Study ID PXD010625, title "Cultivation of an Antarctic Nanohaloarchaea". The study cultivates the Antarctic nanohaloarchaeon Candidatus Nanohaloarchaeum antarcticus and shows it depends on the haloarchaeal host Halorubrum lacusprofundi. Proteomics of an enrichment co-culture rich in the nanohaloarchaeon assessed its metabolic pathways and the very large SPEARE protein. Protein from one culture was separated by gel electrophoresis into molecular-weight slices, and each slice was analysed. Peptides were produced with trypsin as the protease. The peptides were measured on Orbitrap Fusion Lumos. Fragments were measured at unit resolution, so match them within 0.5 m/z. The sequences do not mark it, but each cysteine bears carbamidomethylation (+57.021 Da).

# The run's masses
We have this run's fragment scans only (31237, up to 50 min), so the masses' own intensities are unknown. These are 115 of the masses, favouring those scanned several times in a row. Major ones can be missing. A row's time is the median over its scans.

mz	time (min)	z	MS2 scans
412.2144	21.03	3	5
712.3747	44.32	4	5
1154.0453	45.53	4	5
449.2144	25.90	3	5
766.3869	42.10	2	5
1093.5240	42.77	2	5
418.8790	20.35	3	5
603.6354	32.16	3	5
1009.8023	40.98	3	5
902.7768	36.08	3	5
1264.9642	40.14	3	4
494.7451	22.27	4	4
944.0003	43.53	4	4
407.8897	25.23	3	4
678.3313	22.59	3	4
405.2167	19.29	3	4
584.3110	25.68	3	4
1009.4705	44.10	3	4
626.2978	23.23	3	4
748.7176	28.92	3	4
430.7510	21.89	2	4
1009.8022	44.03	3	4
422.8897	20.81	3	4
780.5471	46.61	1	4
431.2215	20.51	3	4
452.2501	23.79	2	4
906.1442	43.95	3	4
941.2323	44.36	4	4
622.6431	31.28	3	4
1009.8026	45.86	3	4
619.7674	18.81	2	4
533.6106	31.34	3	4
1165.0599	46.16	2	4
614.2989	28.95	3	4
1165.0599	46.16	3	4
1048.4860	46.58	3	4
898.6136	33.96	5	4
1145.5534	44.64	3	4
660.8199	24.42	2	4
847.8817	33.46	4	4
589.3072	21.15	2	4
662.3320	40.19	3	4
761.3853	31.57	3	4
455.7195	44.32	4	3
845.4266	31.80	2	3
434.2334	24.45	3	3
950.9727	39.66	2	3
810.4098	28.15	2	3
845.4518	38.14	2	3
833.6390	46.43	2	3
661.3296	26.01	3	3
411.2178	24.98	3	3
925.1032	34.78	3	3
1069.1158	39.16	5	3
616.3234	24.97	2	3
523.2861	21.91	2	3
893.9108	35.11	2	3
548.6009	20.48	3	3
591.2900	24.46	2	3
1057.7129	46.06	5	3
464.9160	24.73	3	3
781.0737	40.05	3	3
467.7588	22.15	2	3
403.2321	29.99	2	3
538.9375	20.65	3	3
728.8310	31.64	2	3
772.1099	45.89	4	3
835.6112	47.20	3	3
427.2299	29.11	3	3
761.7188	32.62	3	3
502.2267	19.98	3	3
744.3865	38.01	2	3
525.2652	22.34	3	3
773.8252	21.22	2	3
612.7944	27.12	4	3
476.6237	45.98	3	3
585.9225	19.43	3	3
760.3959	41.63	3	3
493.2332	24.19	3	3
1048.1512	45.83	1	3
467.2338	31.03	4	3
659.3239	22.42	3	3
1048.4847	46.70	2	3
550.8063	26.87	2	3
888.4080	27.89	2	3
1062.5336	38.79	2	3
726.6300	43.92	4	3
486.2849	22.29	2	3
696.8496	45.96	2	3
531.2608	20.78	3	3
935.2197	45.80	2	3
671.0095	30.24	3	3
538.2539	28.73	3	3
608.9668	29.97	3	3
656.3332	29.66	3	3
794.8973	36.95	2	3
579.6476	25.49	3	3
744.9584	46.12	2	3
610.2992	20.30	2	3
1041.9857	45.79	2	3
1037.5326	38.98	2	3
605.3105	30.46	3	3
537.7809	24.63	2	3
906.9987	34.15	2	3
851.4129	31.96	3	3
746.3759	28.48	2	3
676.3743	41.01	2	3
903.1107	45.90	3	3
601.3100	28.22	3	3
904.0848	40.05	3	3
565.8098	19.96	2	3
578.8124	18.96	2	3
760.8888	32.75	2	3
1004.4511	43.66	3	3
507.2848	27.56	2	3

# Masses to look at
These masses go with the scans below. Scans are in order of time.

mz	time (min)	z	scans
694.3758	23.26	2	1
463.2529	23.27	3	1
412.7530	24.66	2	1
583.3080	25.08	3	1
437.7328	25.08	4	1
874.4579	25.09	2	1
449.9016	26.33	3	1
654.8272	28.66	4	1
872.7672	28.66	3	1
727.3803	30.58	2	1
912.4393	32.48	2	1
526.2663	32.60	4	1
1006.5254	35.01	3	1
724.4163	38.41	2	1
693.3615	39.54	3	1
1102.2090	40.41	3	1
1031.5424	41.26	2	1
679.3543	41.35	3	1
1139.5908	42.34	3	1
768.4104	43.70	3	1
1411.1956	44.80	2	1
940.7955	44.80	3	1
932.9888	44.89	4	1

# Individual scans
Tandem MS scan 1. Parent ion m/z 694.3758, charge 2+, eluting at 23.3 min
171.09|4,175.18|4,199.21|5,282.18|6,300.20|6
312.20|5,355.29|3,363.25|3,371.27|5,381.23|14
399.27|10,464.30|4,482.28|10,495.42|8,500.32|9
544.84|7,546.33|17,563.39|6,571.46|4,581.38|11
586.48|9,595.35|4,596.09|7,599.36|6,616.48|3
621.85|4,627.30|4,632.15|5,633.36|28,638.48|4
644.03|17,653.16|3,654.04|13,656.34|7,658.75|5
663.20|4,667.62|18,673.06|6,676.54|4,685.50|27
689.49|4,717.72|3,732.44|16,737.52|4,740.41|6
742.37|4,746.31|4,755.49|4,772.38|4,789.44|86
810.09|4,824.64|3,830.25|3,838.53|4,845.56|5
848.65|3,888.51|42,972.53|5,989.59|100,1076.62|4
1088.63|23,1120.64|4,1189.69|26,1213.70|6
Labelled peaks: 989.59 y9, 789.44 y7, 888.51 y8, 633.36 y5, 685.50 prec-H2O 2+, 1189.69 y11, 1088.63 y10, 644.03 y12 2+, 546.33 y4, 732.44 y6, 381.23 b4-H2O, 581.38 b6-H2O, 482.28 b5-H2O, 399.27 b4, 586.48 y11-H2O 2+, 500.32 b5, 495.42 y9 2+, 656.34 b7, 544.84 y10 2+, 1213.70 b12, 282.18 b3-H2O, 599.36 b6, 300.20 b3, 371.27 a4, 312.20 y2, 199.21 b2, 972.53 y9-NH3, 772.38 y7-NH3, 755.49 b8, 737.52 b8-H2O, 595.35 y11 2+, 638.48 b7-H2O, 1076.62 b11, 171.09 a2, 175.18 y1
Candidates: {"TPTVTVGVSPHHR": "99%"}

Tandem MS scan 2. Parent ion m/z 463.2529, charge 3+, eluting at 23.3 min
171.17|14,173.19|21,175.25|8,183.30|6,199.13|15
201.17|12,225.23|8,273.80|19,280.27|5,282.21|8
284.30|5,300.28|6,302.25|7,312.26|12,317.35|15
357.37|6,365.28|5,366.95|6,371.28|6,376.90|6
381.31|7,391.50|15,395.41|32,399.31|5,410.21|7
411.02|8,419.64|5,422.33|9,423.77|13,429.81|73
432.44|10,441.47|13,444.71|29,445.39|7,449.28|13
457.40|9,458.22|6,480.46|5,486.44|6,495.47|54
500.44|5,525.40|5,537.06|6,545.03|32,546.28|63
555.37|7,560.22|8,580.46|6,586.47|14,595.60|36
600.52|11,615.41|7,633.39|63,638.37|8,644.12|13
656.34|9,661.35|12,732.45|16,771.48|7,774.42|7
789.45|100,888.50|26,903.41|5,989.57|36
Same neutral mass as scan 1, at another charge and at about the same time. Recurring here: scan 1's y6, y7, y8, y9, y9 2+, y10 2+, y11 2+ and y12 2+.
Labelled peaks: 789.45 y7, 429.81 y12 3+, 633.39 y5, 546.28 y4, 495.47 y9 2+, 595.60 y11 2+, 989.57 y9, 395.41 y7 2+, 545.03 y10 2+, 444.71 y8 2+, 888.50 y8, 273.80 y4 2+, 732.45 y6, 199.13 b2, 317.35 y5 2+, 171.17 a2, 586.47 y11-H2O 2+, 644.12 y12 2+, 449.28 y3, 312.26 y2, 656.34 b7, 457.40 prec-H2O 3+, 175.25 y1, 638.37 b7-H2O, 282.21 b3-H2O, 225.23 y3 2+, 381.31 b4-H2O, 615.41 y5-H2O, 771.48 y7-H2O, 366.95 y6 2+, 371.28 a4, 500.44 b5, 399.31 b4
Candidates: {"TPTVTVGVSPHHR": "99%"}

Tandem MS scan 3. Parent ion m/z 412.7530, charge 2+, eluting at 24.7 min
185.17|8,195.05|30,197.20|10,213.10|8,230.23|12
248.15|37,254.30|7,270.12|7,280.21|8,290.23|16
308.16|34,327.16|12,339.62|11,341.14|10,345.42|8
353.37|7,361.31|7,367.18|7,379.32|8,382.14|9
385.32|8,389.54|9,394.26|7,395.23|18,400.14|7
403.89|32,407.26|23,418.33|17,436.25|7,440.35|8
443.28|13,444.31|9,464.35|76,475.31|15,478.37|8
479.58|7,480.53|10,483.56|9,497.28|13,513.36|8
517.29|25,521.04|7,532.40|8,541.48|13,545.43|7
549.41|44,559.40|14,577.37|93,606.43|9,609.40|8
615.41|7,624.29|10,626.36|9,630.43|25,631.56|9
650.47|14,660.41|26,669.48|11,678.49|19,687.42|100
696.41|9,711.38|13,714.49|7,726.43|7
Labelled peaks: 687.42 y7, 577.37 b6, 464.35 b5, 248.15 y2, 308.16 b3, 403.89 prec-H2O 2+, 195.05 b2, 660.41 b7-H2O, 517.29 y5, 630.43 y6, 407.26 b4, 678.49 b7, 418.33 y4, 290.23 b3-H2O, 559.40 b6-H2O, 669.48 y7-H2O, 631.56 y6 iso1, 379.32 a4, 280.21 a3, 361.31 y3, 436.25 a5
Candidates: {"HGLVGLTK": "99%"}

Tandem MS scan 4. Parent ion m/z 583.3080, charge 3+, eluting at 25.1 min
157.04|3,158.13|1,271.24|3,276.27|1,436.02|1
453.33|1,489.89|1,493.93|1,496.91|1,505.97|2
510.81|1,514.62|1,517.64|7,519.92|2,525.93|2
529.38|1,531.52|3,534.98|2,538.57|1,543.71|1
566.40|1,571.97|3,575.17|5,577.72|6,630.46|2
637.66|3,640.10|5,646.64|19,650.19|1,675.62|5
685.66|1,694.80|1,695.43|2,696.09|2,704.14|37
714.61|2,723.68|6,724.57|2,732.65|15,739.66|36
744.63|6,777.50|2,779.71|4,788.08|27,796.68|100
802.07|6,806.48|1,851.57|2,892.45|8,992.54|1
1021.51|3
Labelled peaks: 796.68 y13 2+, 704.14 y11 2+, 739.66 y12 2+, 646.64 y10 2+, 723.68 b13 2+, 157.04 b2, 531.52 y13 3+, 271.24 b3
Candidates: {"GVNADEEYRGQLLRK": "99%"}

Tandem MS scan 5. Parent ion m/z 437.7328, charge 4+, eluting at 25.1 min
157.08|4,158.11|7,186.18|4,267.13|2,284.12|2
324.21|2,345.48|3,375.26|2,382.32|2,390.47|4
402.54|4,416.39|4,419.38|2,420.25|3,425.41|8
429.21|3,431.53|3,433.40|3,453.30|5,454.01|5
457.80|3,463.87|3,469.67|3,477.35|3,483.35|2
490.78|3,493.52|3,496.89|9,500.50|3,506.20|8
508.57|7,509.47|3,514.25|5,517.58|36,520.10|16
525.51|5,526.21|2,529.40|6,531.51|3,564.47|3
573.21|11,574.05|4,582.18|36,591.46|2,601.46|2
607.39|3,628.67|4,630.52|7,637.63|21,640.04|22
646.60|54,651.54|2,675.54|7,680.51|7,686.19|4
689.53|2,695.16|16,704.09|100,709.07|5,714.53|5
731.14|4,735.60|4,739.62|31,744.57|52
Same neutral mass as scan 4, at another charge and at about the same time. The peaks in common include that scan's b2, y10 2+, y11 2+ and y12 2+.
Labelled peaks: 704.09 y11 2+, 646.60 y10 2+, 582.18 y9 2+, 517.58 y8 2+, 739.62 y12 2+, 637.63 y10-H2O 2+, 695.16 y11-H2O 2+, 573.21 y9-H2O 2+ or y9-NH3 2+, 425.41 y10-H2O 3+, 529.40 y4, 157.08 b2, 416.39 y3
Candidates: {"GVNADEEYRGQLLRK": "99%"}

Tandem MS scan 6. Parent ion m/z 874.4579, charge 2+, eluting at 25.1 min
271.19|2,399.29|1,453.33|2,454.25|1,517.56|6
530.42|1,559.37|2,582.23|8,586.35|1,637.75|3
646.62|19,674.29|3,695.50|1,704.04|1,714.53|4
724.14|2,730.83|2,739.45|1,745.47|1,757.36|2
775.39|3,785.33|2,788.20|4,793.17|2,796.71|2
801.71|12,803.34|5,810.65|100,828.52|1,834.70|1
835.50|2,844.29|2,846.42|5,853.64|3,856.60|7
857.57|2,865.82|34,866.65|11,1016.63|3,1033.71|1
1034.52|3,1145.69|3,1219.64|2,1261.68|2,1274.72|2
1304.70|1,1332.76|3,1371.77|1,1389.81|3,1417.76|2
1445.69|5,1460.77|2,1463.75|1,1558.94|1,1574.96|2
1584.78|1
Same neutral mass as scan 5, at another charge and at about the same time. Recurring here: that scan's y8 2+, y9 2+ and y10 2+.
Labelled peaks: 865.82 prec-H2O 2+, 646.62 y10 2+, 801.71 b14 2+, 582.23 y9 2+, 517.56 y8 2+, 1445.69 b13, 714.53 y6, 1389.81 y11-NH3, 1332.76 b12, 1145.69 y9-NH3, 853.64 y7-NH3, 1034.52 b9, 1274.72 y10-NH3
Candidates: {"GVNADEEYRGQLLRK": "99%"}

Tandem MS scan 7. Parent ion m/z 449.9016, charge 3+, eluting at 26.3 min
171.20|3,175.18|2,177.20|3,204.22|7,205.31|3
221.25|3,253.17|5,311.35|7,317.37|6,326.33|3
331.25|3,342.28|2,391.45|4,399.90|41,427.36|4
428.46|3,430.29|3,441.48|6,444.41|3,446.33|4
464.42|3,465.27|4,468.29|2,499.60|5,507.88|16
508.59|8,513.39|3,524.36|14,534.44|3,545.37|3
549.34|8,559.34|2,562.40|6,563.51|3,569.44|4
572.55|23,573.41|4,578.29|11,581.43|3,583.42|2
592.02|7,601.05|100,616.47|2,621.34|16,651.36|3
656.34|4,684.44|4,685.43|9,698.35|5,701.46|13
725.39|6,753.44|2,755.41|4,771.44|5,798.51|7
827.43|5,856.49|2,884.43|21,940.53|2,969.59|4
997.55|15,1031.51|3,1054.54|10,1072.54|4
Labelled peaks: 601.05 y11 2+, 572.55 y10 2+, 884.43 b8-H2O, 997.55 y9-NH3, 204.22 y2, 771.44 y7, 446.33 y4, 1031.51 b9, 545.37 y5, 464.42 y8 2+, 177.20 a2, 559.34 b5-H2O
Candidates: {"FGESRPEVELGK": "99%"}

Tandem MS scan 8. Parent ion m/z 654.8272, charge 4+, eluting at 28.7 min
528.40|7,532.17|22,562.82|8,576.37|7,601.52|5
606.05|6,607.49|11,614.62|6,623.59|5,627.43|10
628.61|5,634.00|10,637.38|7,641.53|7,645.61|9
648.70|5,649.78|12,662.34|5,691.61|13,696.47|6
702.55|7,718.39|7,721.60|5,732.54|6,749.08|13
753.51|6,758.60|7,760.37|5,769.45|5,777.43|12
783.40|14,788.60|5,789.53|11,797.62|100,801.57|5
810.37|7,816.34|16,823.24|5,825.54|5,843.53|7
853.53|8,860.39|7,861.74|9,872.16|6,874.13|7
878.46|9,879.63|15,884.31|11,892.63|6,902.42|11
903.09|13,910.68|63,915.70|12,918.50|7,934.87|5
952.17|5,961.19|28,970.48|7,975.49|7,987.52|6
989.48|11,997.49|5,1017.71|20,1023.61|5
Labelled peaks: 797.62 y14 2+ or b8, 910.68 y16 2+, 961.19 y17 2+, 532.17 y14 3+, 1017.71 y18 2+, 816.34 y22 3+, 691.61 y12 2+, 749.08 y13 2+, 607.49 y16 3+, 634.00 y11 2+, 861.74 y15 2+, 696.47 b7, 1023.61 b10
Candidates: {"GLVANKLTPEPDDDEEGRGATYLR": "99%"}

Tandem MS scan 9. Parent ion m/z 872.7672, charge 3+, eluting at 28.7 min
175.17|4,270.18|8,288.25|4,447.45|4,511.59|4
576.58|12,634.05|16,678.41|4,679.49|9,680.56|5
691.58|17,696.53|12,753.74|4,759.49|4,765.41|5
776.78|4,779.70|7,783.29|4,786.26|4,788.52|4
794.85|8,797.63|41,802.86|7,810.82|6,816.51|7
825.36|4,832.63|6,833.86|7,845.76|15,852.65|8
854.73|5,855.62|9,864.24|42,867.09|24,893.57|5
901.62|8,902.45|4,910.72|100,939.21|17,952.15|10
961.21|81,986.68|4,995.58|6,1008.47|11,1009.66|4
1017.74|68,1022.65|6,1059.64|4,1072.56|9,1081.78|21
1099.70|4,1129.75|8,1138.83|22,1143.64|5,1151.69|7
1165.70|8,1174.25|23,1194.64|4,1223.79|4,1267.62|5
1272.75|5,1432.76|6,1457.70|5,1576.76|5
Same neutral mass as scan 8, in a different charge state and at about the same time. Recurring here: that scan's b7, y11 2+, y12 2+, y16 2+, y17 2+ and y18 2+.
Labelled peaks: 910.72 y16 2+, 961.21 y17 2+, 1017.74 y18 2+, 797.63 y14 2+ or b8, 867.09 prec-H2O 3+, 1174.25 y21 2+, 1138.83 y20 2+, 1081.78 y19 2+, 691.58 y12 2+, 634.05 y11 2+, 696.53 b7, 576.58 y10 2+, 1008.47 y18-H2O 2+, 952.15 y17-H2O 2+, 1072.56 y19-H2O 2+, 679.49 b7-NH3, 901.62 y16-H2O 2+, 1129.75 y20-H2O 2+, 779.70 b8-H2O, 1151.69 y10, 1022.65 y9, 893.57 y8, 783.29 y21 3+, 175.17 y1, 1223.79 y22 2+, 288.25 y2, 678.41 b7-H2O, 447.45 y8 2+
Candidates: {"GLVANKLTPEPDDDEEGRGATYLR": "99%"}

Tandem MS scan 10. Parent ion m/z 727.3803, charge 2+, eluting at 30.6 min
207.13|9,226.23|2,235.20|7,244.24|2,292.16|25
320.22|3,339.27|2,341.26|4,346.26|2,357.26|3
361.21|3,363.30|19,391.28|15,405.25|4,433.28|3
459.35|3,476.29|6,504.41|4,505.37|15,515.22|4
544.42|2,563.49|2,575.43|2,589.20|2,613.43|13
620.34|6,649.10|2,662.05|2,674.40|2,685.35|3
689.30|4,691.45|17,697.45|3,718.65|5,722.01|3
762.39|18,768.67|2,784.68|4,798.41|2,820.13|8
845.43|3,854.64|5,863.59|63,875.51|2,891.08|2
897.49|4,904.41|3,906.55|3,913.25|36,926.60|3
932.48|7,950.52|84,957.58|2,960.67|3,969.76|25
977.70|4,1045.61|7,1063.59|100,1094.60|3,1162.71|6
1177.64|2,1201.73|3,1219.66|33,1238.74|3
Labelled peaks: 1063.59 y11, 950.52 y10, 863.59 y9, 1219.66 y13, 292.16 b3, 363.30 a4, 762.39 y8, 691.45 y7, 391.28 b4, 505.37 y5, 207.13 a2, 235.20 b2, 1045.61 y11-H2O, 1162.71 y12, 620.34 y6, 476.29 a5, 504.41 b5, 1201.73 y13-H2O, 845.43 y9-H2O, 361.21 y3, 346.26 y7 2+
Candidates: {"AYGVLSTAADGSLTK": "99%"}

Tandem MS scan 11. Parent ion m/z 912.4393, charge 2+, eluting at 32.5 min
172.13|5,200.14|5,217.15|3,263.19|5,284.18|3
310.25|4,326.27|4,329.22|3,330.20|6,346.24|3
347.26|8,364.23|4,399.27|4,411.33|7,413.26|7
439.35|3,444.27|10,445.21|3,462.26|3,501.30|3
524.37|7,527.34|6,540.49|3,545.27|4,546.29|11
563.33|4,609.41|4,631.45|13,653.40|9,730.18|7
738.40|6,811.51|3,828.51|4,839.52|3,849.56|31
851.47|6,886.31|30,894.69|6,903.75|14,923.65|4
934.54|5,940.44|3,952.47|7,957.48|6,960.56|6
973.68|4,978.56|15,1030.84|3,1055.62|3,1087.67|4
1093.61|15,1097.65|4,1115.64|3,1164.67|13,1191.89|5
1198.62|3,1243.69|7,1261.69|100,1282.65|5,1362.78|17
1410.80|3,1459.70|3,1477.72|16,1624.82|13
Labelled peaks: 1261.69 y11, 849.56 y7, 1362.78 y12, 1477.72 y13, 1093.61 y9, 978.56 y8, 903.75 prec-H2O 2+, 631.45 y11 2+, 1624.82 y14, 1164.67 y10, 546.29 b5-NH3, 444.27 b4-H2O, 653.40 y5, 347.26 b3, 1243.69 y11-H2O, 524.37 y4, 411.33 y3, 957.48 b9-H2O, 330.20 b3-NH3, 960.56 y8-H2O, 200.14 b2, 1282.65 b12-H2O, 172.13 a2, 563.33 b5, 545.27 b5-H2O, 828.51 b8-H2O, 310.25 y2, 1055.62 b10-NH3, 329.22 b3-H2O, 1459.70 y13-H2O, 462.26 b4
Candidates: {"QAFDTPADEPVELTYK": "99%"}

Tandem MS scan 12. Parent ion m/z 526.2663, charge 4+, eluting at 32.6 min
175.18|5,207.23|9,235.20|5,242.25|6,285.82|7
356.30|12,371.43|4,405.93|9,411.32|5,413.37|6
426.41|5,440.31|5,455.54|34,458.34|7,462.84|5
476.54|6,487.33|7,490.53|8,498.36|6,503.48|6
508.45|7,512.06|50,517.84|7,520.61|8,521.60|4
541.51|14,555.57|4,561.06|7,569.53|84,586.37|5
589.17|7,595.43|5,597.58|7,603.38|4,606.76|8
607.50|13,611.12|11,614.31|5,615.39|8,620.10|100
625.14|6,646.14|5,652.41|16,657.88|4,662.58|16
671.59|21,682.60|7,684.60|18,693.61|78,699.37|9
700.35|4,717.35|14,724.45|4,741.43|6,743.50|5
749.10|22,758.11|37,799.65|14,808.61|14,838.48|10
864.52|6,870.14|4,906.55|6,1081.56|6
Labelled peaks: 620.10 y10 2+, 569.53 y9 2+, 693.61 y11 2+, 512.06 y8 2+, 758.11 y12 2+, 455.54 y7 2+, 749.10 y12-H2O 2+, 684.60 y11-H2O 2+, 808.61 y13 2+, 799.65 y13-H2O 2+, 717.35 b6, 356.30 b3 or y5 2+, 699.37 b6-H2O, 405.93 y6 2+, 487.33 b4, 242.25 b2, 864.52 b7, 426.41 y3, 175.18 y1
Candidates: {"IQNMTEFTDIVVRENHR": "99%"}

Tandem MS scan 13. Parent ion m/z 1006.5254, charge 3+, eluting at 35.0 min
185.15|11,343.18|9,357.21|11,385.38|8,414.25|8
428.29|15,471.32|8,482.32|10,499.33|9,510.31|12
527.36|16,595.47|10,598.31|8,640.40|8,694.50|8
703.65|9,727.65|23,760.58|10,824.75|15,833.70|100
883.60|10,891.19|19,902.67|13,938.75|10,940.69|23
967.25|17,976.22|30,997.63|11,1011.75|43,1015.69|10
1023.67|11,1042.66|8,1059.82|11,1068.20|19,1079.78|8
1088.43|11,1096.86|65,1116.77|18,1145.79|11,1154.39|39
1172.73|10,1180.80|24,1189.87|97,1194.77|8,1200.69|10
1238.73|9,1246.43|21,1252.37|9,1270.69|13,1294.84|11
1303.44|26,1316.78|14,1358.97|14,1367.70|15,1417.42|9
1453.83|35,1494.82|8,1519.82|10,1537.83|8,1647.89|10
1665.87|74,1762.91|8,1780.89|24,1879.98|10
Labelled peaks: 833.70 y15 2+, 1189.87 y23 2+, 1665.87 y15, 1096.86 y21 2+, 1011.75 y19 2+, 1154.39 y22 2+, 1453.83 y13, 976.22 y18 2+, 1303.44 y25 2+, 1780.89 y16, 1180.80 y23-H2O 2+, 727.65 y13 2+, 940.69 y17 2+, 1246.43 y24 2+, 891.19 y16 2+, 1068.20 y20 2+, 1116.77 y10, 967.25 y18-H2O 2+, 527.36 b5, 1367.70 y26 2+, 1316.78 y12, 1358.97 y26-H2O 2+, 902.67 y8, 510.31 b5-NH3, 185.15 b2, 997.63 y9-H2O, 1015.69 y9, 1879.98 y17, 883.60 b9, 1647.89 y15-H2O, 1417.42 y27 2+, 694.50 b7-NH3, 640.40 b6, 1762.91 y16-H2O
Candidates: {"IAVENIADGLAAVDPDHEATIRENATALK": "99%"}

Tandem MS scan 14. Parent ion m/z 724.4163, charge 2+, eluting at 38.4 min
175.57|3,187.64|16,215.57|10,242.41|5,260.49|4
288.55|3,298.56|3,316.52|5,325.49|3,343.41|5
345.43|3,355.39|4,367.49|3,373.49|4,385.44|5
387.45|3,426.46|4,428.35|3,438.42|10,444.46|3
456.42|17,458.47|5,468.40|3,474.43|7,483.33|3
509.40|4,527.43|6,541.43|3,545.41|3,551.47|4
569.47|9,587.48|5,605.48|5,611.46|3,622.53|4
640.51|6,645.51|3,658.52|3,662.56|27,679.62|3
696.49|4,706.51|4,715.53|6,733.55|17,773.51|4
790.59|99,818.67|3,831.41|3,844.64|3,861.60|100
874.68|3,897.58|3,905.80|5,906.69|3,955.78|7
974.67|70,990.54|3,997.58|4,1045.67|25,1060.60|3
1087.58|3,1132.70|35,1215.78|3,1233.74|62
Labelled peaks: 861.60 y9, 790.59 y8, 974.67 y10, 1233.74 y13, 1132.70 y12, 662.56 y6, 1045.67 y11, 733.55 y7, 456.42 b5-H2O, 569.47 b6-H2O, 474.43 b5, 640.51 b7-H2O, 605.48 y5, 385.44 b4-H2O, 458.47 y4, 773.51 y8-NH3, 367.49 y7 2+, 1215.78 y13-H2O, 844.64 y9-NH3, 658.52 b7, 387.45 y3, 645.51 y6-NH3, 990.54 b11
Candidates: {"TITSALAGAGFAVLR": "99%"}

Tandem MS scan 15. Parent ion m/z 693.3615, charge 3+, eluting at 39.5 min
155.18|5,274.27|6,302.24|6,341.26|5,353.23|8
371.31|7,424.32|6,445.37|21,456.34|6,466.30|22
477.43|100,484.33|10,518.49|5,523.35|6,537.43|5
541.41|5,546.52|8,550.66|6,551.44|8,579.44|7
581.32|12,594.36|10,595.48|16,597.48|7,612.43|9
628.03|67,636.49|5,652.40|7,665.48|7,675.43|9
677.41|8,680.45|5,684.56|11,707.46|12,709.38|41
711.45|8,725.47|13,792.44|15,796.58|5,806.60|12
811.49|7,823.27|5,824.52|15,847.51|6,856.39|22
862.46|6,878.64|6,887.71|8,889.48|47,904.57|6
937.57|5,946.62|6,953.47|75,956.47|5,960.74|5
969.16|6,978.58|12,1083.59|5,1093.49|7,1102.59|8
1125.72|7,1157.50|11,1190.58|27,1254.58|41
Labelled peaks: 477.43 y8 2+, 953.47 y8, 628.03 y11 2+, 709.38 y6, 1254.58 y11, 856.39 y7, 466.30 y3, 824.52 b9, 725.47 b8, 581.32 y4, 978.58 b11, 806.60 b9-H2O, 707.46 b8-H2O, 1157.50 y10, 484.33 b5, 677.41 y12 2+, 1125.72 b12, 652.40 y5, 597.48 b6, 847.51 y16 2+, 456.34 a5, 796.58 a9, 636.49 b7-H2O
Candidates: {"IGLTVLGAVPGFPM(+15.99)GADQYR": "99%"}

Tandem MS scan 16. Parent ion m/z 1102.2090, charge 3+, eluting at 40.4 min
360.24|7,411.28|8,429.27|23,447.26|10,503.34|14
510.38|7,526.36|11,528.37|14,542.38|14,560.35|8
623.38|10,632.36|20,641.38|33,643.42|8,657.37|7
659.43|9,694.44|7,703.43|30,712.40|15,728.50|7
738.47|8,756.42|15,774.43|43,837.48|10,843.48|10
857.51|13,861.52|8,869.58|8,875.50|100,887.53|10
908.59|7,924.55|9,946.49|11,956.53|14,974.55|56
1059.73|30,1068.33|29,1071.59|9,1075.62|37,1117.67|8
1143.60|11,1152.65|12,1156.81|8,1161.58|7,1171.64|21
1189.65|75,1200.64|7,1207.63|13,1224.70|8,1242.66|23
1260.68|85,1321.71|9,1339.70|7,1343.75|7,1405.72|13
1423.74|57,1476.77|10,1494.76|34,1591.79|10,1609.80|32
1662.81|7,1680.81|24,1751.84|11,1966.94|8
Labelled peaks: 875.50 y8, 1260.68 y12, 1189.65 y11, 1423.74 y13, 974.55 y9 or b9, 774.43 y7 or b7, 1075.62 y10, 1494.76 y14, 641.38 b6-H2O, 1609.80 y15, 703.43 y6, 1068.33 y22 2+, 1680.81 y16, 1242.66 y12-H2O, 429.27 b4-H2O, 1171.64 y11-H2O, 632.36 y5, 756.42 b7-H2O or y7-H2O, 712.40 y13 2+, 503.34 y4, 956.53 b9-H2O or y9-H2O, 542.38 b5-H2O, 1405.72 y13-H2O, 857.51 y8-H2O, 1152.65 b11-H2O, 1751.84 y17, 946.49 y19-H2O 2+ or a9, 1591.79 y15-H2O, 1476.77 y14-H2O, 447.26 b4, 887.53 b8, 659.43 b6, 1071.59 b10, 1321.71 b13-NH3, 560.35 b5, 869.58 b8-H2O, 1117.67 y23 2+, 1966.94 y20, 1662.81 y16-H2O, 360.24 b3, 1200.64 y25-H2O 2+
Candidates: {"MDLSIVDLSPVPAGGTAADAYANTVTAAEQAER": "99%"}

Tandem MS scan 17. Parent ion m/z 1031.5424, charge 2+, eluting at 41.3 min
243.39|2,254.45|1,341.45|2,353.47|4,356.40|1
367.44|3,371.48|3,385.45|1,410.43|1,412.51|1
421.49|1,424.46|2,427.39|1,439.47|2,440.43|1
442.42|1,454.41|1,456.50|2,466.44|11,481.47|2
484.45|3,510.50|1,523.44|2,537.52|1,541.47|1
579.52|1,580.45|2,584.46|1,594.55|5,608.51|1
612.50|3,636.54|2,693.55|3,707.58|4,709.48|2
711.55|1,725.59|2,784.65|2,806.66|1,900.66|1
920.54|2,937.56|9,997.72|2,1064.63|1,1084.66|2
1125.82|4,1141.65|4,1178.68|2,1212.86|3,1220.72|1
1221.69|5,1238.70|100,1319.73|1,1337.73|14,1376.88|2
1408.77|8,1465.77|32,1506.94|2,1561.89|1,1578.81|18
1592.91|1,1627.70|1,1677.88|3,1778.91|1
Against scan 15, the neutral mass is about 15.99 Da lighter. The peaks in common include scan 15's b5, b8, b12 and y6. Shifted by that mass: scan 15's y8 to 937.56, y10 to 1141.65, y11 to 1238.70.
Labelled peaks: 1238.70 y11, 1465.77 y14, 1578.81 y15, 1337.73 y12, 466.44 b5-H2O or y3, 937.56 y8, 1408.77 y13, 1221.69 y11-NH3, 1125.82 b12, 1141.65 y10, 707.58 b8-H2O, 1677.88 y16, 484.45 b5, 367.44 b4-H2O, 1084.66 y9, 580.45 b6-NH3, 725.59 b8, 709.48 y6
Candidates: {"IGLTVLGAVPGFPMGADQYR": "99%"}

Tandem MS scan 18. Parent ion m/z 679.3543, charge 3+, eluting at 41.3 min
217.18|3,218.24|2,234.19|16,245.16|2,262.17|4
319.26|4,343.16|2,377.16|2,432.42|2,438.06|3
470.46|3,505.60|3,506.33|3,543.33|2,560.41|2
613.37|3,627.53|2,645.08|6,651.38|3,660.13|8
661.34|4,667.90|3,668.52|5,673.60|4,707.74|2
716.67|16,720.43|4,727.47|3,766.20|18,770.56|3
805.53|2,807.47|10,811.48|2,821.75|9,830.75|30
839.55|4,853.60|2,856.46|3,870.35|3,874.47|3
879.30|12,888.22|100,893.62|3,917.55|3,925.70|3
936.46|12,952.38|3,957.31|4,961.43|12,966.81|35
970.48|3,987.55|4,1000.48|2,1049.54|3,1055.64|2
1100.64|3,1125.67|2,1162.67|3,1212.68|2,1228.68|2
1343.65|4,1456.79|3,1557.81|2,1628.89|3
Labelled peaks: 888.22 y15 2+, 830.75 y14 2+, 766.20 y13 2+, 716.67 y12 2+, 234.19 a2, 936.46 y8, 961.43 y16 2+, 879.30 y15-H2O 2+, 807.47 y7, 821.75 y14-H2O 2+, 660.13 y11 2+, 262.17 b2, 987.55 b8, 319.26 y3, 720.43 y6, 1100.64 b9, 506.33 b4, 856.46 b7-H2O, 874.47 b7, 1162.67 y10, 1049.54 y9, 560.41 y5, 432.42 y4, 1212.68 b10-NH3, 377.16 b3, 245.16 b2-NH3
Candidates: {"NFDEVLRLLESCQLTAK": "99%"}

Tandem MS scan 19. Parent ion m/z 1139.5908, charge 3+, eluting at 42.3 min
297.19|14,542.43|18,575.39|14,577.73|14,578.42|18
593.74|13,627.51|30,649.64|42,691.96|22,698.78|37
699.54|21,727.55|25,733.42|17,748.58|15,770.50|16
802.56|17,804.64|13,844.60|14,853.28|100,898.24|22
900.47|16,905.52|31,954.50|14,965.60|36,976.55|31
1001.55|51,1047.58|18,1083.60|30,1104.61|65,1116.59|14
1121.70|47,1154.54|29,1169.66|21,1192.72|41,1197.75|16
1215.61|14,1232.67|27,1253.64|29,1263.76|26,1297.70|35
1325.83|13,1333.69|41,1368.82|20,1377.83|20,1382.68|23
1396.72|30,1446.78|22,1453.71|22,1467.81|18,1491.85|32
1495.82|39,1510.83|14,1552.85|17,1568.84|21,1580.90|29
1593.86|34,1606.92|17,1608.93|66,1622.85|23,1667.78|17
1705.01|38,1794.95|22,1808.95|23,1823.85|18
Labelled peaks: 1608.93 b15, 1001.55 b9, 1121.70 y10, 649.64 b12 2+, 1192.72 y11, 1495.82 b14, 698.78 b13 2+, 965.60 y8, 1297.70 b12, 1491.85 y14, 1396.72 b13, 1263.76 y12, 1622.85 y15, 1808.95 y16, 1794.95 b16, 898.24 b16 2+, 1169.66 b11, 1368.82 a13, 1377.83 y13, 1047.58 y9-NH3, 1467.81 a14, 1606.92 y29-H2O 2+, 802.56 y7, 900.47 b8, 748.58 b14 2+, 954.50 b17-H2O 2+, 575.39 y5
Candidates: {"VSLREGEETPAQVVIWMNNAAGVYQVDSLLK": "99%"}

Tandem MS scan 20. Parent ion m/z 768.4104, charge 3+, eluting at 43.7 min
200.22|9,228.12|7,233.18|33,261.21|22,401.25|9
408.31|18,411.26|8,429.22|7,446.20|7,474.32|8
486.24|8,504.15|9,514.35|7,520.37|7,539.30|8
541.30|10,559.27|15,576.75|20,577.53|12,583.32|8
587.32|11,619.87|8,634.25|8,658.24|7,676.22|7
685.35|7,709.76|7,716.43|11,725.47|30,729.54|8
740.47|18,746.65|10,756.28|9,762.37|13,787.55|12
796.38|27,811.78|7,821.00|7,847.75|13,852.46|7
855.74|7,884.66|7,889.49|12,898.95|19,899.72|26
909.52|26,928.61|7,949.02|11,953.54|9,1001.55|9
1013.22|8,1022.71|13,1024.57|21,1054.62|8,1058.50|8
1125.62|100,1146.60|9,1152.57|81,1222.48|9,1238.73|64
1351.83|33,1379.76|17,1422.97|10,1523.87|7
Labelled peaks: 1125.62 y9, 1238.73 y10, 233.18 a2, 1351.83 y11, 725.47 y5, 796.38 y6, 909.52 y7, 261.21 b2, 1024.57 y8, 898.95 y16 2+, 408.31 b3, 1422.97 y12, 539.30 y4, 411.26 y3, 619.87 y10 2+, 1013.22 y18-H2O 2+, 855.74 y15 2+, 1523.87 y13
Candidates: {"FLFVSADTALITDLAWQVHR": "99%"}

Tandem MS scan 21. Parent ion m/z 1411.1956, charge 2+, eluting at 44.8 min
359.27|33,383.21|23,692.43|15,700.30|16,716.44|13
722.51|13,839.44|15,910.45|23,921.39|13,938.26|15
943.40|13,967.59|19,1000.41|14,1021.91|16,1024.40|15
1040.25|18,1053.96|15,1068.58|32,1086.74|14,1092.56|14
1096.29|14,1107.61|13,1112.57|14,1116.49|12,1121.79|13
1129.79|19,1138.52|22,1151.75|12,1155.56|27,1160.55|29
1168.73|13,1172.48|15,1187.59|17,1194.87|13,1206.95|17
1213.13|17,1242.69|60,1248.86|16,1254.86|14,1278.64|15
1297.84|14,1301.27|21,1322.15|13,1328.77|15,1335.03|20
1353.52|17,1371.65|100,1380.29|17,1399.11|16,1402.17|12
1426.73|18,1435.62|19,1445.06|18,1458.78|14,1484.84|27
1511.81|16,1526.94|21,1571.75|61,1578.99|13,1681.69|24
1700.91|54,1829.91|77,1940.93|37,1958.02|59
Labelled peaks: 1371.65 y13, 1829.91 y17, 1571.75 y15, 1242.69 y12, 1958.02 y18, 1700.91 y16, 1940.93 y18-NH3, 359.27 y3, 1068.58 y10, 1484.84 y14, 1155.56 y11, 910.45 y8, 1138.52 y11-NH3, 967.59 y9, 839.44 y7, 692.43 y6, 1092.56 a10, 722.51 a7, 1578.99 b14
Candidates: {"FGYPTIALQEESIESSTGAFFADLAR isolated at M+1": "99%"}

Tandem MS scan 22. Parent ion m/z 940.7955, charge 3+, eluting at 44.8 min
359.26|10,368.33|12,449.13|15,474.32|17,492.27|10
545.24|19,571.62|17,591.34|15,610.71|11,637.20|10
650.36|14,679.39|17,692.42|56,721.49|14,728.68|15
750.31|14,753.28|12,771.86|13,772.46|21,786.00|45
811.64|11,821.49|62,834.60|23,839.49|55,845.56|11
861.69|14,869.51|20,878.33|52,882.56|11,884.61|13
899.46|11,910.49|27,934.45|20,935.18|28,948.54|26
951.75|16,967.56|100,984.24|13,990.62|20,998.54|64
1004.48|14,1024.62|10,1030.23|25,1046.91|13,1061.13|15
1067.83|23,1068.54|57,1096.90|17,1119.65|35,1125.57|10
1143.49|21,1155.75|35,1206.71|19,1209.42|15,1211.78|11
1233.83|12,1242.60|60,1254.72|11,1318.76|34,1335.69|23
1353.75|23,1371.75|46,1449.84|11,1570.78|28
Labelled peaks: 967.56 y9, 821.49 y7-H2O, 1242.60 y12, 1068.54 y10, 692.42 y6, 839.49 y7, 1371.75 y13, 1155.75 y11, 1318.76 b12-H2O, 935.18 prec-H2O 3+, 910.49 y8, 545.24 y5, 474.32 y4, 679.39 b6, 750.31 b7, 368.33 b3, 1449.84 b13, 845.56 b8-H2O, 359.26 y3
Candidates: {"FGYPTIALQEESIESSTGAFFADLAR": "99%"}

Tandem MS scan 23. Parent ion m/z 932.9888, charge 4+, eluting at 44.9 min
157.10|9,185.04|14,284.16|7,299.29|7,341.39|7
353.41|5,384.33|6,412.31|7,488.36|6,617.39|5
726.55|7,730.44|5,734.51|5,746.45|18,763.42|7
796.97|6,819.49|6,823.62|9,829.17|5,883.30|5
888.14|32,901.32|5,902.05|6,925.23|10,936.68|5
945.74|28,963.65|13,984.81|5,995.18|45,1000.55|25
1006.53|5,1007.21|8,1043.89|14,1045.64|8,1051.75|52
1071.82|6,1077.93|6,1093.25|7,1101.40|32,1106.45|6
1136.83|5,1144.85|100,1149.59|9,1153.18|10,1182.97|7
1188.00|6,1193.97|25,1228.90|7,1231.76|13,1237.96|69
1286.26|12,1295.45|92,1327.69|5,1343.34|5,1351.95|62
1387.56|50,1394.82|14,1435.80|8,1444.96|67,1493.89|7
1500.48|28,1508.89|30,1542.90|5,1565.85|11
Labelled peaks: 1144.85 y19 2+, 1295.45 y22 2+, 1237.96 y21 2+, 1444.96 y25 2+, 1351.95 y23 2+, 1051.75 y17 2+, 1387.56 y24 2+, 995.18 y16 2+ or b28 3+, 888.14 y14 2+, 1101.40 y18 2+, 1508.89 y26 2+, 945.74 y15 2+, 1000.55 y26-H2O 3+ or y26-NH3 3+, 1193.97 y20 2+, 746.45 y6, 1043.89 y27 3+, 185.04 b2, 963.65 y25 3+, 1286.26 y22-H2O 2+, 925.23 y24 3+, 823.62 y13 2+ or b9-H2O, 157.10 a2 or y1-H2O, 1149.59 y31 3+, 1435.80 y25-H2O 2+, 341.39 b4, 412.31 b5, 284.16 b3, 488.36 y4, 384.33 a5, 617.39 y5
Candidates: {"AIVGASTLQDALDSVSVLVDECKIRLNDEELSIR": "99%"}

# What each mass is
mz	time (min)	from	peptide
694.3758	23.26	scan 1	TPTVTVGVSPHHR
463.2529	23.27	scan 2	TPTVTVGVSPHHR
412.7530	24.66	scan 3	HGLVGLTK
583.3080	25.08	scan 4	GVNADEEYRGQLLRK
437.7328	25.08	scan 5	GVNADEEYRGQLLRK
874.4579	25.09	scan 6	GVNADEEYRGQLLRK
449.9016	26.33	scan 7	FGESRPEVELGK
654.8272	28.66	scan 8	GLVANKLTPEPDDDEEGRGATYLR
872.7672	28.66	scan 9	GLVANKLTPEPDDDEEGRGATYLR
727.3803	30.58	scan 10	AYGVLSTAADGSLTK
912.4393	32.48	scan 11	QAFDTPADEPVELTYK
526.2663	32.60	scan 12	IQNMTEFTDIVVRENHR
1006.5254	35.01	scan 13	IAVENIADGLAAVDPDHEATIRENATALK
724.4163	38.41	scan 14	TITSALAGAGFAVLR
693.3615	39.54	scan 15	IGLTVLGAVPGFPM(+15.99)GADQYR
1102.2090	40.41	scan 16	MDLSIVDLSPVPAGGTAADAYANTVTAAEQAER
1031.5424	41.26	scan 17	IGLTVLGAVPGFPMGADQYR
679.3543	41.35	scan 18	NFDEVLRLLESCQLTAK
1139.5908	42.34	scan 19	VSLREGEETPAQVVIWMNNAAGVYQVDSLLK
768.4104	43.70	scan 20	FLFVSADTALITDLAWQVHR
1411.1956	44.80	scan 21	FGYPTIALQEESIESSTGAFFADLAR isolated at M+1
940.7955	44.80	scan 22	FGYPTIALQEESIESSTGAFFADLAR
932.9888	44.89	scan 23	AIVGASTLQDALDSVSVLVDECKIRLNDEELSIR